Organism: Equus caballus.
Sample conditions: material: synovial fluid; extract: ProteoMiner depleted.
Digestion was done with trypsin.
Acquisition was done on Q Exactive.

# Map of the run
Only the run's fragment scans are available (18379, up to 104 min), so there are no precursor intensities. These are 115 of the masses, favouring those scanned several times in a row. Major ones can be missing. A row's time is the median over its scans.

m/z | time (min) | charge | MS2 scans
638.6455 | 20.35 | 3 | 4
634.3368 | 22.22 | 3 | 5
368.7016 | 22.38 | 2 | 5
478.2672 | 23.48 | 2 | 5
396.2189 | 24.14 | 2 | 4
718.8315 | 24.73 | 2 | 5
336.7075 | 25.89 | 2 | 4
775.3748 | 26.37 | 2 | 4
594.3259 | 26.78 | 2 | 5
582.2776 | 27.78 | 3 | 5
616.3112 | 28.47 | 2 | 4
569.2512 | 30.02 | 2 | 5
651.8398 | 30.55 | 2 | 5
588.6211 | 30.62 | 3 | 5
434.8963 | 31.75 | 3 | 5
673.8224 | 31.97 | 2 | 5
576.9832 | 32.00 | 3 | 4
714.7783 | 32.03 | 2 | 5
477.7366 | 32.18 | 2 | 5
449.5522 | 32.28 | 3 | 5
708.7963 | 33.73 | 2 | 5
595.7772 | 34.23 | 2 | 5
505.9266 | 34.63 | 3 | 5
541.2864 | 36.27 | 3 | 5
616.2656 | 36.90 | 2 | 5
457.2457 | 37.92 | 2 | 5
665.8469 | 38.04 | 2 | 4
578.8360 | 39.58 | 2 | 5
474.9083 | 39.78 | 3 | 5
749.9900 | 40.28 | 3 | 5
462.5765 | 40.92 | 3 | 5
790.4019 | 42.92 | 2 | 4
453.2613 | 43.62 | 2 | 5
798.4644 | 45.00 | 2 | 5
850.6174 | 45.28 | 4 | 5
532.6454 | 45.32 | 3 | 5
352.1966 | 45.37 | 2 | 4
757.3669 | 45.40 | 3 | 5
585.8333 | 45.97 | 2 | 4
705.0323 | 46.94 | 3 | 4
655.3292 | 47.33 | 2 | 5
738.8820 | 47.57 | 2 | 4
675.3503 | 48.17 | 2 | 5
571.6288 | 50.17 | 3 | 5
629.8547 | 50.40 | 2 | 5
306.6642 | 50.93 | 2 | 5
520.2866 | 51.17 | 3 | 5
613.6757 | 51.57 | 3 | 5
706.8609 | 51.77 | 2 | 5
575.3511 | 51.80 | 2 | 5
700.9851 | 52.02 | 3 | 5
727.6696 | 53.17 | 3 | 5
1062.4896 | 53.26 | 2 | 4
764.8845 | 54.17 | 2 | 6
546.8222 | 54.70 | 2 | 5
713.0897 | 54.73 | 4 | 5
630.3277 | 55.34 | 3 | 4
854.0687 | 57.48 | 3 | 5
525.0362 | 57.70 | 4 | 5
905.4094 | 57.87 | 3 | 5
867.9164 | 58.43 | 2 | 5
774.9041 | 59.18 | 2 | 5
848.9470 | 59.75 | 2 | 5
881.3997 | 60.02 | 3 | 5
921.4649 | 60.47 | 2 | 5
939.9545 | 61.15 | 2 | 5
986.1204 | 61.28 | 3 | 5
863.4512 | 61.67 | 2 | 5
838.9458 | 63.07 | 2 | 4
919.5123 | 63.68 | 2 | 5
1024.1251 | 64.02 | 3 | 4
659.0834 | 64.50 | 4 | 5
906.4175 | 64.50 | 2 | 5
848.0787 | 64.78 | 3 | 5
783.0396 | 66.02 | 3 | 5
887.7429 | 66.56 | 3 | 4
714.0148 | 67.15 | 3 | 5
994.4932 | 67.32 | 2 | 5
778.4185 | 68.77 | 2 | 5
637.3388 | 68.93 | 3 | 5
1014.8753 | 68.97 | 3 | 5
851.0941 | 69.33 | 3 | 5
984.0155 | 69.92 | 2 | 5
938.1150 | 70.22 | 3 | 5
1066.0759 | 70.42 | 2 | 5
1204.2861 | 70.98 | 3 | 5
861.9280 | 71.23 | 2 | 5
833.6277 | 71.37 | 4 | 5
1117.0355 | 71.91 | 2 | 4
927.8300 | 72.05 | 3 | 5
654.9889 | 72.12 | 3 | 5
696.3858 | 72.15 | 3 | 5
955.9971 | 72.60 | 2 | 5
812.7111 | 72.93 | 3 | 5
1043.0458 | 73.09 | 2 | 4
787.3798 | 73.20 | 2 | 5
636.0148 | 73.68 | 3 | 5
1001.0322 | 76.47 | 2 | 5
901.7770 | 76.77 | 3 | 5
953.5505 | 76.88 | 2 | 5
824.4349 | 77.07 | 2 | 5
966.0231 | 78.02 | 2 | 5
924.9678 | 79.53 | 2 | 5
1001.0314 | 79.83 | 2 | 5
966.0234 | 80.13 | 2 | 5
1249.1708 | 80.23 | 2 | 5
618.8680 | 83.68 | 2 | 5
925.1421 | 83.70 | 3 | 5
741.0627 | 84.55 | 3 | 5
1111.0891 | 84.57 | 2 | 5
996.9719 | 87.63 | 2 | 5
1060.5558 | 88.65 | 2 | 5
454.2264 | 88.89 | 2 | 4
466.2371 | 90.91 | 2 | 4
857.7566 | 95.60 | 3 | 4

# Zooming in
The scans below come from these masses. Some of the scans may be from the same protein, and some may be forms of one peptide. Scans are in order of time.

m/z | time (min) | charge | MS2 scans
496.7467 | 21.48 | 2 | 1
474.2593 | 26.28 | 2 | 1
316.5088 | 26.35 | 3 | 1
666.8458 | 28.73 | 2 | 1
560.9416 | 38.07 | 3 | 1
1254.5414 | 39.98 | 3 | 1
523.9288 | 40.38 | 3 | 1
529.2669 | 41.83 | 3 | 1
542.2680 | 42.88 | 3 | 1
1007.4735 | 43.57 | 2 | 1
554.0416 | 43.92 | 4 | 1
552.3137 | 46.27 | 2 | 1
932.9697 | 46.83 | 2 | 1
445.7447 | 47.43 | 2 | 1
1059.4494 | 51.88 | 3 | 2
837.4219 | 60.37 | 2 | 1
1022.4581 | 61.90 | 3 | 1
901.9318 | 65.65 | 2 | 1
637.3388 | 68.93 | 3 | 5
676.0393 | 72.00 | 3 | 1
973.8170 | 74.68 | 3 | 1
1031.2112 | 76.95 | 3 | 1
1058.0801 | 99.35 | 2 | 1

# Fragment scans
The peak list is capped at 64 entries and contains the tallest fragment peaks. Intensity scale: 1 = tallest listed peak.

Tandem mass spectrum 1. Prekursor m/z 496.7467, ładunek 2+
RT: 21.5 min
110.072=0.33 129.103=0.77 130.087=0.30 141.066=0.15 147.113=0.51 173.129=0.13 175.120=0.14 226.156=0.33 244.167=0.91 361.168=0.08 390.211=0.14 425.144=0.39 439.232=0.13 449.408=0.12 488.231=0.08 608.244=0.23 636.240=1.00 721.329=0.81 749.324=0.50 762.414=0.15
Top hit: DDH[Carbamidomethyl]PNLPK
Posterior probability: 0.50
Next best: [Carbamidomethyl]-DDHPNLPK (confidence 0.15); DD[Carbamidomethyl]HPNLPK (confidence 0.05)
Too few site-determining ions to place the modification firmly.
Identified fragments, assuming the first: 110.072 Imm-H; 129.103 y1-H2O; 130.087 y1-NH3; 147.113 y1; 226.156 y2-H2O; 244.167 y2; 425.144 b3; 439.232 y7++; 488.231 prec-NH3++; 608.244 a5; 636.240 b5; 721.329 a6; 749.324 b6

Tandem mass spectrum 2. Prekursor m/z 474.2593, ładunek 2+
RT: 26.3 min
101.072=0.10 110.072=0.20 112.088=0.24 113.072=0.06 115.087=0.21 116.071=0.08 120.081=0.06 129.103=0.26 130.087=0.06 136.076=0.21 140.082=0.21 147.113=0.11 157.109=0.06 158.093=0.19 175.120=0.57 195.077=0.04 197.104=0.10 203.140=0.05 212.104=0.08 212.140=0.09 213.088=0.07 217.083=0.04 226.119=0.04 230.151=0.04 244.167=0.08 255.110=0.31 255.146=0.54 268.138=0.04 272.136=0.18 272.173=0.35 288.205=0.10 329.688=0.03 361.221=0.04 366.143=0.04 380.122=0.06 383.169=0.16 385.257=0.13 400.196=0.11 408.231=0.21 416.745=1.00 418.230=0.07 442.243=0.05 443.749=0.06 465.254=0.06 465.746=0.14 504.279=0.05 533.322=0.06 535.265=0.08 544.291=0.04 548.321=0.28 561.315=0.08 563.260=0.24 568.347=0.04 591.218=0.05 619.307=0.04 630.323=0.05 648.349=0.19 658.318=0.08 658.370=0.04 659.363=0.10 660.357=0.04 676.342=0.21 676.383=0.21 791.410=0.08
Top hit: DRQYLPR
Posterior probability: 0.99
Identified fragments: 101.072 Imm-Q; 112.088 Imm-R-NH3; 136.076 Imm-Y; 157.109 y1-H2O; 158.093 y1-NH3; 175.120 y1; 255.110 b2-NH3; 255.146 y2-NH3; 272.136 b2; 272.173 y2; 383.169 b3-NH3; 385.257 y3; 400.196 b3; 408.231 y6-NH3++; 416.745 y6++; 465.254 prec-H2O++; 465.746 prec-NH3++; 535.265 a4; 548.321 y4; 561.315 internal RQYL; 563.260 b4; 648.349 a5; 676.342 b5; 676.383 y5

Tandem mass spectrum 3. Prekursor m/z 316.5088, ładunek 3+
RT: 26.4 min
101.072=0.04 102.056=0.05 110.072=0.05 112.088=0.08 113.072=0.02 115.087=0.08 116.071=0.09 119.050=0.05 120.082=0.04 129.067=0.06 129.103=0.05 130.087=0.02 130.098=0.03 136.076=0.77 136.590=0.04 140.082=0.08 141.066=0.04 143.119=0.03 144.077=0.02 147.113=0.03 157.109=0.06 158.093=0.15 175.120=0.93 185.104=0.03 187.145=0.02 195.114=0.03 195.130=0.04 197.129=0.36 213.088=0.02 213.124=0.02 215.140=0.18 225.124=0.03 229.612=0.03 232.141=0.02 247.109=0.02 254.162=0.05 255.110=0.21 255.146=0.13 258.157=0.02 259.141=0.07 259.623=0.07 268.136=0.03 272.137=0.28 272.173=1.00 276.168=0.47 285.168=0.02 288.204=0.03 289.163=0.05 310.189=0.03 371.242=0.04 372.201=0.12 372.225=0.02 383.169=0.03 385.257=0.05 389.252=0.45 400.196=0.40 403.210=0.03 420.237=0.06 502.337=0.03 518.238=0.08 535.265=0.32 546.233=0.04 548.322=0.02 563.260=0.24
The same neutral mass as scan 2, in a different charge state and at about the same time. Shared peaks include that scan's b2, b3, b4, y1, y2, y3 and y4.
Top hit: DRQYLPR
Posterior probability: 0.99
Identified fragments: 101.072 Imm-Q; 112.088 Imm-R-NH3; 136.076 Imm-Y; 136.590 y2++; 157.109 y1-H2O; 158.093 y1-NH3; 175.120 y1; 254.162 y2-H2O; 255.110 b2-NH3; 255.146 y2-NH3; 272.137 b2; 272.173 y2; 285.168 internal RQ; 372.201 a3; 383.169 b3-NH3; 385.257 y3; 400.196 b3; 535.265 a4; 546.233 b4-NH3; 548.322 y4; 563.260 b4

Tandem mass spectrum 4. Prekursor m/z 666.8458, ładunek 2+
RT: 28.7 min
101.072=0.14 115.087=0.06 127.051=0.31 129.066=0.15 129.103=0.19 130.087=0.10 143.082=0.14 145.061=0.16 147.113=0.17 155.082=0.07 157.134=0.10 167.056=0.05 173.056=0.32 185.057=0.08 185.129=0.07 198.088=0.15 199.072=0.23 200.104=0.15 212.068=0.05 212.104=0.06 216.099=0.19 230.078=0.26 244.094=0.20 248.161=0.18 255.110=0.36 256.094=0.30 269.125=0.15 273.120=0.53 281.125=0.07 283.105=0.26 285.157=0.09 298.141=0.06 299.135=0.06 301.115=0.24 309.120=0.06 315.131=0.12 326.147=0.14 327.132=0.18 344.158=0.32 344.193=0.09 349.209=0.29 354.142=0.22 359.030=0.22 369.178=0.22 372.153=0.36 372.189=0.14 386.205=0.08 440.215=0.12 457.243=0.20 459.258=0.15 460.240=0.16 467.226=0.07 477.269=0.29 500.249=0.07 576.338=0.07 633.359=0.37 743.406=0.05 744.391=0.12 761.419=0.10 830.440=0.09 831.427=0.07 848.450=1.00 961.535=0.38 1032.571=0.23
Top hit: QDGALSRMLDAR
Posterior probability: 0.30
Identified fragments: 101.072 a1; 129.066 internal GA; 145.061 internal DG-CO; 157.134 internal AL-CO; 173.056 internal DG; 185.129 internal AL; 216.099 a2; 244.094 b2; 273.120 a3; 283.105 b3-H2O; 301.115 b3; 344.158 y3-NH3; 354.142 b4-H2O; 372.153 b4; 457.243 y4-NH3; 467.226 b5-H2O; 743.406 y6-H2O; 744.391 y6-NH3; 761.419 y6; 830.440 y7-H2O; 831.427 y7-NH3; 848.450 y7; 961.535 y8; 1032.571 y9

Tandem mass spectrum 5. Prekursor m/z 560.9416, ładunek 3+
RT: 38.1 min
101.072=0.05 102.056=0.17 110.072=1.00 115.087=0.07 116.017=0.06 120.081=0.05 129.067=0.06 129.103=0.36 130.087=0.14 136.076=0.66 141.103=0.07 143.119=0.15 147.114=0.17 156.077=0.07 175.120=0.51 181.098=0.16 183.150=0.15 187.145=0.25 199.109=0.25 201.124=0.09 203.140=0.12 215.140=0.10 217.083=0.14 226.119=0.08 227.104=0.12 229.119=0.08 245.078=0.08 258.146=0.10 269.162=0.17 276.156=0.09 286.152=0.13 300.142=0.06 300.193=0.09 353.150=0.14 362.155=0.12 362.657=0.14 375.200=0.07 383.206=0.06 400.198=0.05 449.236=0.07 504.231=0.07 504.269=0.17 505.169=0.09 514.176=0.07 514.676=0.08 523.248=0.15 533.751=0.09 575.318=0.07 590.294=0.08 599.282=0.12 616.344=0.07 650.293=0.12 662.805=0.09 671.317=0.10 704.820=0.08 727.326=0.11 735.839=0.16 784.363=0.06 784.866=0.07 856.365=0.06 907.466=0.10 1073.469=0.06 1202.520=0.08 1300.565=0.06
Top hit: LPESERLPC[Carbamidomethyl]SENHL
Posterior probability: 0.95
Identified fragments: 102.056 Imm-E; 110.072 Imm-H; 183.150 a2; 269.162 y2; 300.142 y5++; 383.206 y3; 523.248 y13+++; 599.282 y5; 662.805 y11-NH3++; 671.317 y11++; 727.326 y12-NH3++; 735.839 y12++; 784.363 y13++; 784.866 y13++ isotope; 856.365 y7

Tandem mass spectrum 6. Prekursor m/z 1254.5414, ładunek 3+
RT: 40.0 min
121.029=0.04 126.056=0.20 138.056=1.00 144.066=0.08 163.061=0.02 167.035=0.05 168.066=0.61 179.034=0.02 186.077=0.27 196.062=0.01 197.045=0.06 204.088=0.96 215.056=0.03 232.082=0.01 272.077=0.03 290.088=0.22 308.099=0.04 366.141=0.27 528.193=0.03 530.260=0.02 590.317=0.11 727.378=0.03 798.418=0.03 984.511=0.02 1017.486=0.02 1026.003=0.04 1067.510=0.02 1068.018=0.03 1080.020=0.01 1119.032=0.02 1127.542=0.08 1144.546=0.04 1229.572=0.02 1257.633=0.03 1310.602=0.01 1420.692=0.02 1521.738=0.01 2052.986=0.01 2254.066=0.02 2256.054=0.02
Top hit: SSLNQTYIC[Carbamidomethyl]SVAHPASSTK with an N-glycan of about 1711 Da, composition not settled
Posterior probability: 0.90
Identified fragments: 138.056 HexNAc fragment; 144.066 HexNAc fragment; 168.066 HexNAc-2H2O; 186.077 HexNAc-H2O; 204.088 HexNAc; 366.141 HexHexNAc; 528.193 Hex2HexNAc; 530.260 b5; 590.317 y6; 727.378 y7; 798.418 y8; 984.511 y10; 1026.003 Y0++; 1127.542 Y1++; 1144.546 y11; 1257.633 y12; 1420.692 y13; 1521.738 y14; 2254.066 Y1

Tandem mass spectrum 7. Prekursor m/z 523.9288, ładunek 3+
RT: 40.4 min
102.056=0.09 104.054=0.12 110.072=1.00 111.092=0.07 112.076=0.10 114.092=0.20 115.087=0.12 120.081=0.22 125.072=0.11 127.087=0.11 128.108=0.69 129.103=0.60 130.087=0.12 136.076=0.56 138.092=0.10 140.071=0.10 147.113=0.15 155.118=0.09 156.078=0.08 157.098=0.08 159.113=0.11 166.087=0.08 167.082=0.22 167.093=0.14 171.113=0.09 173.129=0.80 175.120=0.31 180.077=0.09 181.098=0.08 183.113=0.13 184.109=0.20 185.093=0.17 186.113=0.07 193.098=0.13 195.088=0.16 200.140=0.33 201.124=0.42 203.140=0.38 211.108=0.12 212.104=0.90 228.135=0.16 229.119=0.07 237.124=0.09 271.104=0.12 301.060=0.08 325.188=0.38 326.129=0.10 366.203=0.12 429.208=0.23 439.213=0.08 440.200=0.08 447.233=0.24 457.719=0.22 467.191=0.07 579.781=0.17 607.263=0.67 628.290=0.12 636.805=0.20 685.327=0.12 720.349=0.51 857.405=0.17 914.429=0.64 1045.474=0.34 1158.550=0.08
Top hit: VTPNLMGHLC[Carbamidomethyl]GNTR
Posterior probability: 0.99
Identified fragments: 104.054 Imm-M; 110.072 Imm-H; 167.093 internal GH-CO; 173.129 a2; 175.120 y1; 183.113 b2-H2O; 184.109 internal PN-CO; 195.088 internal GH; 200.140 internal NL-CO; 201.124 b2; 212.104 internal PN; 228.135 internal NL; 325.188 internal PNL; 326.129 internal MGH; 429.208 y7++; 439.213 internal LMGH; 447.233 y4; 457.719 y8++; 579.781 y10++; 607.263 y5; 628.290 y11-NH3++; 636.805 y11++; 685.327 y12++; 720.349 y6; 857.405 y7; 914.429 y8; 1045.474 y9; 1158.550 y10

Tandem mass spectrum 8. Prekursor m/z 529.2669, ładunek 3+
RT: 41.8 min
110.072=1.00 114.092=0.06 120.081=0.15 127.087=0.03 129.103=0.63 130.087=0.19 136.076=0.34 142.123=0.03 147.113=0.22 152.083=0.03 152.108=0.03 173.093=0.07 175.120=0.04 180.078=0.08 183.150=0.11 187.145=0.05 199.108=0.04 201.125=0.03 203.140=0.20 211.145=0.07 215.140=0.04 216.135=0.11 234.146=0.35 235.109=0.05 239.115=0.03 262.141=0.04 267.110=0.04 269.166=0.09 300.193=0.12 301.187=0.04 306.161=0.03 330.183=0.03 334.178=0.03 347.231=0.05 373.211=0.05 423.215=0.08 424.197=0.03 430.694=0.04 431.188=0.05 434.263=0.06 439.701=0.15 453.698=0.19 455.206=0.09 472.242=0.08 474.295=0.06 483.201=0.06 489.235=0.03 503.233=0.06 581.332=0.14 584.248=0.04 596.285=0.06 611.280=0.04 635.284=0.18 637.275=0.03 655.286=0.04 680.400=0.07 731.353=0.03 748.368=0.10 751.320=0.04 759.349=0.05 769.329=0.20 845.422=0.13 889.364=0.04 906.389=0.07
Top hit: [Gln->pyro-Glu]-QAYHTANHVFSLSK
Posterior probability: 0.99
Identified fragments: 110.072 Imm-H; 120.081 Imm-F; 129.103 y1-H2O; 130.087 y1-NH3; 136.076 Imm-Y; 147.113 y1; 173.093 internal TA; 201.125 internal SL; 216.135 y2-H2O; 234.146 y2; 235.109 internal AY; 239.115 internal HT; 334.178 internal VFS; 347.231 y3; 424.197 internal HTAN; 434.263 y4; 453.698 b8++; 455.206 a4; 483.201 b4; 503.233 b9++; 581.332 y5; 584.248 b5; 611.280 b11-H2O++; 637.275 b6-H2O; 655.286 b6; 680.400 y6; 751.320 b7-H2O; 769.329 b7; 889.364 b8-NH3; 906.389 b8

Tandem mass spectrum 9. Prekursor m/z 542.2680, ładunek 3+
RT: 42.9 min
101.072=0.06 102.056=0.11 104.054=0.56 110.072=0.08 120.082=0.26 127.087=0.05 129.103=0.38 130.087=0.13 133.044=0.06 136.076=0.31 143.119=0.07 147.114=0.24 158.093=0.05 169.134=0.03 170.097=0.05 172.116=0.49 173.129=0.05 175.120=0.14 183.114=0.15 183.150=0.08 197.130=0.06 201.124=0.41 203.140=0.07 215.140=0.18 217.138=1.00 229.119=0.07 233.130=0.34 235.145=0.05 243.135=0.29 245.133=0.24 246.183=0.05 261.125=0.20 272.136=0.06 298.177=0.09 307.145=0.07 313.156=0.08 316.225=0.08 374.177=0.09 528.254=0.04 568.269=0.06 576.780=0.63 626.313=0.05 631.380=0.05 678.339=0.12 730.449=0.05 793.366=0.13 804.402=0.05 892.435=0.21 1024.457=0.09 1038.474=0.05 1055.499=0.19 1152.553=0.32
Top hit: MLEVPYVDRNTC[Carbamidomethyl]K
Posterior probability: 0.99
Identified fragments: 102.056 Imm-E; 104.054 Imm-M; 129.103 y1-H2O; 130.087 y1-NH3; 133.044 Imm-C(cam); 136.076 Imm-Y; 147.114 y1; 169.134 internal VP-CO; 197.130 internal VP; 201.124 internal EV-CO; 215.140 internal LE-CO; 217.138 a2; 229.119 internal EV; 233.130 internal PY-CO; 243.135 internal LE; 245.133 b2; 261.125 internal PY; 272.136 internal DR; 307.145 y2; 374.177 b3; 528.254 y8++; 568.269 y9-NH3++; 576.780 y9++; 626.313 y10++; 678.339 y5; 793.366 y6; 892.435 y7; 1038.474 y8-NH3; 1055.499 y8; 1152.553 y9

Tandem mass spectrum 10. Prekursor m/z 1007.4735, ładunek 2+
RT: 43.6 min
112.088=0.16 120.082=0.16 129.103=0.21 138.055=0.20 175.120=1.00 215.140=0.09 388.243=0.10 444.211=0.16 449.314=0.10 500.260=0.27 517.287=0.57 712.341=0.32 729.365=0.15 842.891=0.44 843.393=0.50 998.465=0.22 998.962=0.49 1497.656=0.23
Top hit: ITDNMFC[Carbamidomethyl]AGFKPDEGRR
Posterior probability: 0.90
Identified fragments: 112.088 Imm-R-NH3; 120.082 Imm-F; 175.120 y1; 215.140 b2; 388.243 y3; 444.211 b4; 500.260 y4-NH3; 517.287 y4; 712.341 y6-NH3; 729.365 y6; 842.891 y14++; 843.393 y14++ isotope; 998.465 prec-H2O++; 998.962 prec-NH3++; 1497.656 b13

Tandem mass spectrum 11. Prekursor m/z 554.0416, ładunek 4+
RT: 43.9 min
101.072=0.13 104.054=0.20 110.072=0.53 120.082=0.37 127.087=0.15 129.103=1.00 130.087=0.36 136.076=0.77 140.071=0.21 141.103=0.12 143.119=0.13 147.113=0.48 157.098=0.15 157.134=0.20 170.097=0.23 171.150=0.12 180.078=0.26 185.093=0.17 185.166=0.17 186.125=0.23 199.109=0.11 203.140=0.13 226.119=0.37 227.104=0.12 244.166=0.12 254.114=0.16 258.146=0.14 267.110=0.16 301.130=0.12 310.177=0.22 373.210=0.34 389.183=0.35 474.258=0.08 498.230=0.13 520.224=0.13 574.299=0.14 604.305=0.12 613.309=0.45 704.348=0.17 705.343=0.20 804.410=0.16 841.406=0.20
Top hit: GKPQYMVLAPSSLHTETPEK
Posterior probability: 0.99
Identified fragments: 101.072 Imm-Q; 104.054 Imm-M; 110.072 Imm-H; 129.103 y1-H2O; 130.087 y1-NH3; 136.076 Imm-Y; 147.113 y1; 157.098 internal PS-CO; 185.093 internal PS; 186.125 b2; 199.109 internal TP; 226.119 internal PQ; 227.104 internal PE; 258.146 y2-H2O; 373.210 y3; 389.183 internal PQY; 474.258 y4; 520.224 internal PQYM; 574.299 b5; 604.305 y11-H2O++; 613.309 y11++; 704.348 y6; 705.343 b6; 804.410 b7; 841.406 y7

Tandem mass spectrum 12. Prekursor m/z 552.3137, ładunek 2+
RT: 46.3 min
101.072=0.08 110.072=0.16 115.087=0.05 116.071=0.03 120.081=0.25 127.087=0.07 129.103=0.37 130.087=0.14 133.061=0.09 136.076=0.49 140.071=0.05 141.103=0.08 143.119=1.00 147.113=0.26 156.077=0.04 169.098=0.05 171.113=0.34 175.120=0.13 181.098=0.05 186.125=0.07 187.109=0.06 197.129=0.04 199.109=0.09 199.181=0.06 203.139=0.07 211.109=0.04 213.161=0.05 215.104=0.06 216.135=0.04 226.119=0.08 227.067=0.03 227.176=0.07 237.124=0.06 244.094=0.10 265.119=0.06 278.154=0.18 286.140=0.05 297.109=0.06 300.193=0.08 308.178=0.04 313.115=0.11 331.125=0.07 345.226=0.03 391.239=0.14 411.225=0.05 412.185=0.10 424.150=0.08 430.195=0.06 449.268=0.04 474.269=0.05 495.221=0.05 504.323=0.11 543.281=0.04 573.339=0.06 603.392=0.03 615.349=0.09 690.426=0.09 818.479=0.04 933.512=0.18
Top hit: AVDQSVLLMK
Posterior probability: 0.99
Identified fragments: 101.072 Imm-Q; 129.103 y1-H2O; 130.087 y1-NH3; 143.119 a2; 147.113 y1; 171.113 b2; 278.154 y2; 286.140 b3; 300.193 internal SVL; 313.115 internal DQS-H2O; 331.125 internal DQS; 391.239 y3; 430.195 internal VDQS; 504.323 y4; 603.392 y5; 690.426 y6; 818.479 y7; 933.512 y8

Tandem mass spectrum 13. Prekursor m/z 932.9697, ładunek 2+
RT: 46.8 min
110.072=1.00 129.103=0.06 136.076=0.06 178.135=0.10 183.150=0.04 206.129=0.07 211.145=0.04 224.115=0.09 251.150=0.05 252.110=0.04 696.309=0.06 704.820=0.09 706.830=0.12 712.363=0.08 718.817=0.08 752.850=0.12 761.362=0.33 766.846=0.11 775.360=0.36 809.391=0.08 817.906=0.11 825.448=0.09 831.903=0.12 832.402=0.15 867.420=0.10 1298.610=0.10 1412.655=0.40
Top hit: LPESERLPC[Carbamidomethyl]SENHLAL
Posterior probability: 0.99
Identified fragments: 110.072 Imm-H; 183.150 a2; 211.145 b2; 224.115 internal NH-CO; 251.150 internal HL; 252.110 internal NH; 706.830 b12++; 712.363 b6; 766.846 b13-NH3++; 775.360 b13++; 825.448 b7; 831.903 b14++; 832.402 b14++ isotope; 867.420 b15++; 1298.610 b11; 1412.655 b12

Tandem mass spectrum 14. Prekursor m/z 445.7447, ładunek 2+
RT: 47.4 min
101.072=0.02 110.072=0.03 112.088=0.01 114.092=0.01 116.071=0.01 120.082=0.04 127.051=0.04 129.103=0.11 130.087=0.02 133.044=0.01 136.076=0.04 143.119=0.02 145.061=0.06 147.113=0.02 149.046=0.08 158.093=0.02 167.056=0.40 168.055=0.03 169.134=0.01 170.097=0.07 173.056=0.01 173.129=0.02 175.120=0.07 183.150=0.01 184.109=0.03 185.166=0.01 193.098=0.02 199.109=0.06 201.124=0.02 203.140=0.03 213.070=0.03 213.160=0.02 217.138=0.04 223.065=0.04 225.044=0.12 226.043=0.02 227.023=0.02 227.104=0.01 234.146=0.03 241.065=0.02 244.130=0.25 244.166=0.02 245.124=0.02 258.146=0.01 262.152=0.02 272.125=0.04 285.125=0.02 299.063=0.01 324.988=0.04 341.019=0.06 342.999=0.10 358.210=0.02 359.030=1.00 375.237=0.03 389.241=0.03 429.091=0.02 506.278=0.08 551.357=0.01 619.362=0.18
Top hit: [Carbamidomethyl]-DVLMISR
Posterior probability: 0.85
Identified fragments: 112.088 Imm-R-NH3; 145.061 a1; 158.093 y1-NH3; 173.056 b1; 175.120 y1; 244.130 a2; 245.124 y2-NH3; 262.152 y2; 272.125 b2; 358.210 y3-NH3; 375.237 y3; 506.278 y4; 619.362 y5

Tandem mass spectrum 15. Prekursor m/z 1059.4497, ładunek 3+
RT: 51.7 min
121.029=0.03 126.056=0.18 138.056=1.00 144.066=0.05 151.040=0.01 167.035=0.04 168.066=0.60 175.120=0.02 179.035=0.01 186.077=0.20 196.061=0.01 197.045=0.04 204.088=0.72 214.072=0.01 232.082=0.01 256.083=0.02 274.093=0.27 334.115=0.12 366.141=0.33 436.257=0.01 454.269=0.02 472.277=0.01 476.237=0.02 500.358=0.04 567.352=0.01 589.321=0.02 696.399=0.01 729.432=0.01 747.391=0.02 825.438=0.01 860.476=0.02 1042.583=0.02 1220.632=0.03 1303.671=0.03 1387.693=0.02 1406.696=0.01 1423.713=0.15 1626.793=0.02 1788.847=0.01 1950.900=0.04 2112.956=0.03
Top hit: NFTENDLLVR with an N-glycan of about 1955 Da, composition not settled, taking the precursor as the M+1 isotope peak
Posterior probability: 0.90
Identified fragments: 138.056 HexNAc fragment; 144.066 HexNAc fragment; 168.066 HexNAc-2H2O; 175.120 y1; 186.077 HexNAc-H2O; 204.088 HexNAc; 274.093 NeuAc-H2O; 366.141 HexHexNAc; 500.358 y4; 729.432 y6; 1220.632 Y0; 1423.713 Y1; 1626.793 Y2; 1788.847 Y3; 1950.900 Y4; 2112.956 Y5

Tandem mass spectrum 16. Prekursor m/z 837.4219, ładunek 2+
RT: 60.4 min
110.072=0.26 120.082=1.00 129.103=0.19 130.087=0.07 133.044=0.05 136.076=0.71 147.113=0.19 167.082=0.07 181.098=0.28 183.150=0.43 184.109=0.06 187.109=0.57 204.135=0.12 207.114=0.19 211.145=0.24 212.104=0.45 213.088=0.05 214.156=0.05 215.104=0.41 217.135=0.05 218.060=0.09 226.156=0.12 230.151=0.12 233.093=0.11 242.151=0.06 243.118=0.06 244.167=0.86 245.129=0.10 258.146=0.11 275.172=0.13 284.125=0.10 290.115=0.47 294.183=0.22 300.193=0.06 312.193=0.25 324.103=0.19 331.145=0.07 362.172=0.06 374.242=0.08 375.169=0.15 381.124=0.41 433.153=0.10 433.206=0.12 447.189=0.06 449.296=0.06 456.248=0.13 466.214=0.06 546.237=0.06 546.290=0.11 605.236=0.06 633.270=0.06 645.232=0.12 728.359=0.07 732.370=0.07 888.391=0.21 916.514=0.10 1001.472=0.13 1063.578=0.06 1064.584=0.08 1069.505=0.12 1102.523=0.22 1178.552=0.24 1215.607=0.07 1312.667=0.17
Top hit: DVFPLTIC[Carbamidomethyl]GNTPDPK
Posterior probability: 0.99
Identified fragments: 120.082 Imm-F; 129.103 y1-H2O; 130.087 y1-NH3; 133.044 Imm-C(cam); 147.113 y1; 187.109 a2; 215.104 b2; 226.156 y2-H2O; 244.167 y2; 294.183 internal PLT-H2O; 312.193 internal PLT; 331.145 internal IC[Carbamidomethyl]G; 362.172 b3; 375.169 internal TIC[Carbamidomethyl]; 433.153 internal C[Carbamidomethyl]GNT; 456.248 y4; 728.359 y7; 888.391 y8; 1001.472 y9; 1102.523 y10; 1215.607 y11; 1312.667 y12

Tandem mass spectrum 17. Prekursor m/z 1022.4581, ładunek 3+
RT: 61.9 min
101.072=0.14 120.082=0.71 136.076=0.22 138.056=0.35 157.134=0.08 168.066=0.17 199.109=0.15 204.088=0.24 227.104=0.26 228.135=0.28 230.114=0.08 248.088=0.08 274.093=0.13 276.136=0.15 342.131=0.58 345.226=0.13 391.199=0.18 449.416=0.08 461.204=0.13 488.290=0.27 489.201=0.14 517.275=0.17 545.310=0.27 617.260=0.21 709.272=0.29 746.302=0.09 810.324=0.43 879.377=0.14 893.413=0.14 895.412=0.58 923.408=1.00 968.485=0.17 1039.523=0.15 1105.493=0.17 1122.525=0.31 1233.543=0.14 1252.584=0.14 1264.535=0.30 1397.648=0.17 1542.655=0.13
Top hit: YRC[Carbamidomethyl]NDTIPEDFQEFQTQNFDRLDN
Posterior probability: 0.90
Identified fragments: 101.072 Imm-Q; 120.082 Imm-F; 136.076 Imm-Y; 199.109 internal PE-CO; 227.104 internal PE; 230.114 internal QT; 248.088 y2; 276.136 internal FQ; 342.131 internal PED; 489.201 internal PEDF; 517.275 y4; 617.260 internal PEDFQ; 709.272 b5; 746.302 internal PEDFQE; 810.324 b6; 893.413 y7; 895.412 a7; 923.408 b7; 1105.493 y9-NH3; 1122.525 y9; 1233.543 y10-NH3; 1264.535 b10; 1397.648 y11

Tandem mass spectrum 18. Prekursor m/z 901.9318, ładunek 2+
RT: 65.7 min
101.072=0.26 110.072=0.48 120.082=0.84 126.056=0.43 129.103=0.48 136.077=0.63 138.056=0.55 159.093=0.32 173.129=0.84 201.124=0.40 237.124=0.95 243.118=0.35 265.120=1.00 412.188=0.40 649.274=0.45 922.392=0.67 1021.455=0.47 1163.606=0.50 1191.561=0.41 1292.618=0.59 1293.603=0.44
Top hit: TYFVTGIVSWGEGC[Carbamidomethyl]AR
Posterior probability: 0.90
Identified fragments: 120.082 Imm-F; 136.077 Imm-Y; 159.093 Imm-W; 173.129 internal VT-CO; 201.124 internal VT; 237.124 a2; 265.120 b2; 412.188 b3; 649.274 y6; 922.392 y8; 1021.455 y9; 1191.561 y11; 1292.618 y12

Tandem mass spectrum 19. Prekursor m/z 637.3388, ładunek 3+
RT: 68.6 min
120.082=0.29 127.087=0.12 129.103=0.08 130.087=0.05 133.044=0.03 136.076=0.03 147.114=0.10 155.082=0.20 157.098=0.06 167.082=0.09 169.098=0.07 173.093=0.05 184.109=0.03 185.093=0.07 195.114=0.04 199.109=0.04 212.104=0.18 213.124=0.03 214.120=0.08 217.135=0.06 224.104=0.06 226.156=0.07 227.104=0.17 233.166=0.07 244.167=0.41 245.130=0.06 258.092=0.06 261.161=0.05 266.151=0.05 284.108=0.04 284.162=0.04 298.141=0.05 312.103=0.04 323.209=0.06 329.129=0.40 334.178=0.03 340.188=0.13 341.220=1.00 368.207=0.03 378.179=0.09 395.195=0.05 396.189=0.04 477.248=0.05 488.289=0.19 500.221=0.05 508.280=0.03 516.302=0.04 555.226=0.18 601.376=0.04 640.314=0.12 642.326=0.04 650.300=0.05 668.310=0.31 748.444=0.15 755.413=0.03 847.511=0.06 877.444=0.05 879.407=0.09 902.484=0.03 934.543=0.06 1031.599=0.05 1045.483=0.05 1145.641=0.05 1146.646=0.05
Top hit: C[Carbamidomethyl]PAPELPGGPSVFIFPPK
Posterior probability: 0.99
Identified fragments: 120.082 Imm-F; 127.087 internal PG-CO; 129.103 y1-H2O; 130.087 y1-NH3; 133.044 a1; 147.114 y1; 155.082 internal PG; 157.098 internal PS-CO; 167.082 internal PS-H2O; 169.098 internal PA; 185.093 internal PS; 195.114 internal PP; 199.109 internal PE-CO; 212.104 internal PGG; 217.135 internal FP-CO; 226.156 y2-H2O; 227.104 internal PE; 233.166 internal FI-CO; 244.167 y2; 245.130 internal FP; 258.092 b2; 261.161 internal FI; 266.151 internal PAP; 284.162 internal PSV; 298.141 internal APE; 323.209 y3-H2O; 329.129 b3; 334.178 internal SVF; 340.188 internal PEL; 341.220 y3; 395.195 internal PAPE; 396.189 internal PGGPS; 488.289 y4; 508.280 internal PAPEL; 516.302 y9++; 555.226 b5; 601.376 y5; 640.314 a6; 650.300 b6-H2O; 668.310 b6; 748.444 y6; 847.511 y7; 879.407 b9; 934.543 y8; 1031.599 y9; 1045.483 b11-H2O; 1145.641 y11; 1146.646 y11 isotope

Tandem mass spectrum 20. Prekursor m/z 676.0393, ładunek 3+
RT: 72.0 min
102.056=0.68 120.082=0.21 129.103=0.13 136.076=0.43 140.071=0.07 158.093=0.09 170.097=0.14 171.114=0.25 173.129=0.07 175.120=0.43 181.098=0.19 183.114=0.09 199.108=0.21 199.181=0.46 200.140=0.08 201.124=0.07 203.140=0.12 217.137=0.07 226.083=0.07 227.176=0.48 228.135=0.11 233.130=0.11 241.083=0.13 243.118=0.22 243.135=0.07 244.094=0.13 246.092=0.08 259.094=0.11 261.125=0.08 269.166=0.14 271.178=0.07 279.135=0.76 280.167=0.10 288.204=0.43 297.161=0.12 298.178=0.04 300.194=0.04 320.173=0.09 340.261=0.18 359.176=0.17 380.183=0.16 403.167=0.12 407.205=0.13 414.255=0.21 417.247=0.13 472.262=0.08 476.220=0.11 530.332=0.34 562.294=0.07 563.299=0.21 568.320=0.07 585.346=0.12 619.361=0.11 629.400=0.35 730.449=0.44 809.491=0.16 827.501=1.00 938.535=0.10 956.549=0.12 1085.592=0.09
Top hit: ILLMNLNEEEPTVLELR
Posterior probability: 0.99
Identified fragments: 102.056 Imm-E; 158.093 y1-NH3; 171.114 internal PT-CO; 173.129 internal TV-CO; 175.120 y1; 181.098 internal PT-H2O; 183.114 internal TV-H2O; 199.108 internal PT; 199.181 a2; 200.140 internal NL-CO; 201.124 internal TV; 226.083 internal NE-H2O; 227.176 b2; 228.135 internal NL; 241.083 internal EE-H2O; 243.135 internal LE; 244.094 internal NE; 246.092 internal MN; 259.094 internal EE; 271.178 y2-NH3; 280.167 internal PTV-H2O; 288.204 y2; 298.178 internal PTV; 340.261 b3; 359.176 internal LMN; 414.255 y7++; 417.247 y3; 472.262 internal LLMN; 530.332 y4; 568.320 b5-NH3; 585.346 b5; 629.400 y5; 730.449 y6; 809.491 y7-H2O; 827.501 y7; 938.535 y8-H2O; 956.549 y8; 1085.592 y9

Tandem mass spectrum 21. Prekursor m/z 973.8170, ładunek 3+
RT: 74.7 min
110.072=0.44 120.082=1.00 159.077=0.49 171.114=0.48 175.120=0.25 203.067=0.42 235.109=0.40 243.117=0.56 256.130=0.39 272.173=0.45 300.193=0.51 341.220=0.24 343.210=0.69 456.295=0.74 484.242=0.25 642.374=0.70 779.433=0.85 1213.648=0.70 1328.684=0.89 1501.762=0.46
Top hit: unknown
Part of the spectrum fits: TGLDSPTGIDFSDITANSFTVHWIAPR [z=3] - 159.077 b2; 175.120 y1; 272.173 y2; 343.210 y3; 456.295 y4; 642.374 y5; 779.433 y6; 1213.648 y10

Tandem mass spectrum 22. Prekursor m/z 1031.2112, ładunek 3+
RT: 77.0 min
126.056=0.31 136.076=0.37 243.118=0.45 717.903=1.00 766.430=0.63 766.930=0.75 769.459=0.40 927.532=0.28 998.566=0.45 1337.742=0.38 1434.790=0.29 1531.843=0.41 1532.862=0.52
Top hit: ELTLEDLEVTGTMQPPPLEATGPPLSSLR
Posterior probability: 0.60
Identified fragments: 717.903 y14++; 766.430 y15++; 766.930 y15++ isotope; 769.459 y7; 927.532 y9; 998.566 y10; 1337.742 y13; 1434.790 y14; 1531.843 y15

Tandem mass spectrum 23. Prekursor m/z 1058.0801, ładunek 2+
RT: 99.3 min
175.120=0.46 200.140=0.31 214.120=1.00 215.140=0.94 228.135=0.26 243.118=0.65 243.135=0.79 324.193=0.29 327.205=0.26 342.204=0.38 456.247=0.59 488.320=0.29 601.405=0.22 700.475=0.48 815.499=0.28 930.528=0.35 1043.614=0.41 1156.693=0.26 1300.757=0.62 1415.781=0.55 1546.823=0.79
Top hit: EIVNIMDGSLIDDVISLIR
Posterior probability: 0.99
Identified fragments: 175.120 y1; 200.140 internal NI-CO; 214.120 internal VN; 215.140 a2; 228.135 internal NI; 243.135 b2; 324.193 b3-H2O; 327.205 internal IVN; 342.204 b3; 456.247 b4; 488.320 y4; 601.405 y5; 700.475 y6; 815.499 y7; 930.528 y8; 1043.614 y9; 1156.693 y10; 1300.757 y12; 1415.781 y13; 1546.823 y14

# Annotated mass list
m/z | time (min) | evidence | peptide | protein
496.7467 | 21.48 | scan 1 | DDH[Carbamidomethyl]PNLPK (uncertain) | ALB, if the peptide is right
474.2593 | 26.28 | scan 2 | DRQYLPR | FGA
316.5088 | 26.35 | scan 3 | DRQYLPR | FGA
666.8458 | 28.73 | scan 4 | QDGALSRMLDAR (only a guess) | -
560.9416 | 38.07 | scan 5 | LPESERLPC[Carbamidomethyl]SENHL | ALB
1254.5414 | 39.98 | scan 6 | SSLNQTYIC[Carbamidomethyl]SVAHPASSTK, glycosylated (about 1711 Da of glycan, composition uncertain) | IGHM
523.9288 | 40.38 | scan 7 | VTPNLMGHLC[Carbamidomethyl]GNTR | ECM1
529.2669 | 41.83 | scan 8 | [Gln->pyro-Glu]-QAYHTANHVFSLSK | A2M
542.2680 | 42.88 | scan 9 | MLEVPYVDRNTC[Carbamidomethyl]K | F10
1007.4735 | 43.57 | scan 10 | ITDNMFC[Carbamidomethyl]AGFKPDEGRR | Prothrombin (F7BFJ1)
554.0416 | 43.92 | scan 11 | GKPQYMVLAPSSLHTETPEK | A2M
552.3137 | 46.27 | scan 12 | AVDQSVLLMK | A2M
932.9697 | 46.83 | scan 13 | LPESERLPC[Carbamidomethyl]SENHLAL | ALB
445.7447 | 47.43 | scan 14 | [Carbamidomethyl]-DVLMISR | IGHM
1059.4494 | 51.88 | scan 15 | NFTENDLLVR plus an N-glycan near 1955 Da; its composition is open, taking the precursor as the M+1 isotope peak | Prothrombin (F7BFJ1)
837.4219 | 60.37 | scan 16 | DVFPLTIC[Carbamidomethyl]GNTPDPK | IGHM
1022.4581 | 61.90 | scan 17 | YRC[Carbamidomethyl]NDTIPEDFQEFQTQNFDRLDN | THBS4
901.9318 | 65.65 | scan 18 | TYFVTGIVSWGEGC[Carbamidomethyl]AR | F10
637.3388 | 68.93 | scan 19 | C[Carbamidomethyl]PAPELPGGPSVFIFPPK | IGHM
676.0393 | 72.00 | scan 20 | ILLMNLNEEEPTVLELR | PON1
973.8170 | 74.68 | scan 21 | unlabelled | -
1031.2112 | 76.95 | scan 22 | ELTLEDLEVTGTMQPPPLEATGPPLSSLR (uncertain) | CD14, if the peptide is right
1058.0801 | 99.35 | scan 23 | EIVNIMDGSLIDDVISLIR | C9

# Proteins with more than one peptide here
- Scans 5 and 13: 2 peptides of Albumin (ALB, P35747). These scans cover residues 463-478 of its 607 residues. Scan 1 may belong here too.
- Scans 6, 16 and 19: 3 peptides of Immunoglobulin heavy constant mu (IGHM, H9GZQ9). These scans cover residues 137-151, 203-221 and 236-253 of its 525 residues.
- Scans 8 and 11: 2 peptides of Alpha-2-macroglobulin (A2M, F6QAD8). These scans cover residues 27-46 and 445-458 of its 1467 residues.
- Scans 9 and 18: 2 peptides of Coagulation factor X (F10, F6TDH5). These scans cover residues 380-392 and 431-446 of its 485 residues.
- Scans 10 and 15: 2 peptides of Prothrombin (F2, F7BFJ1). These scans cover residues 416-425 and 544-560 of its 622 residues.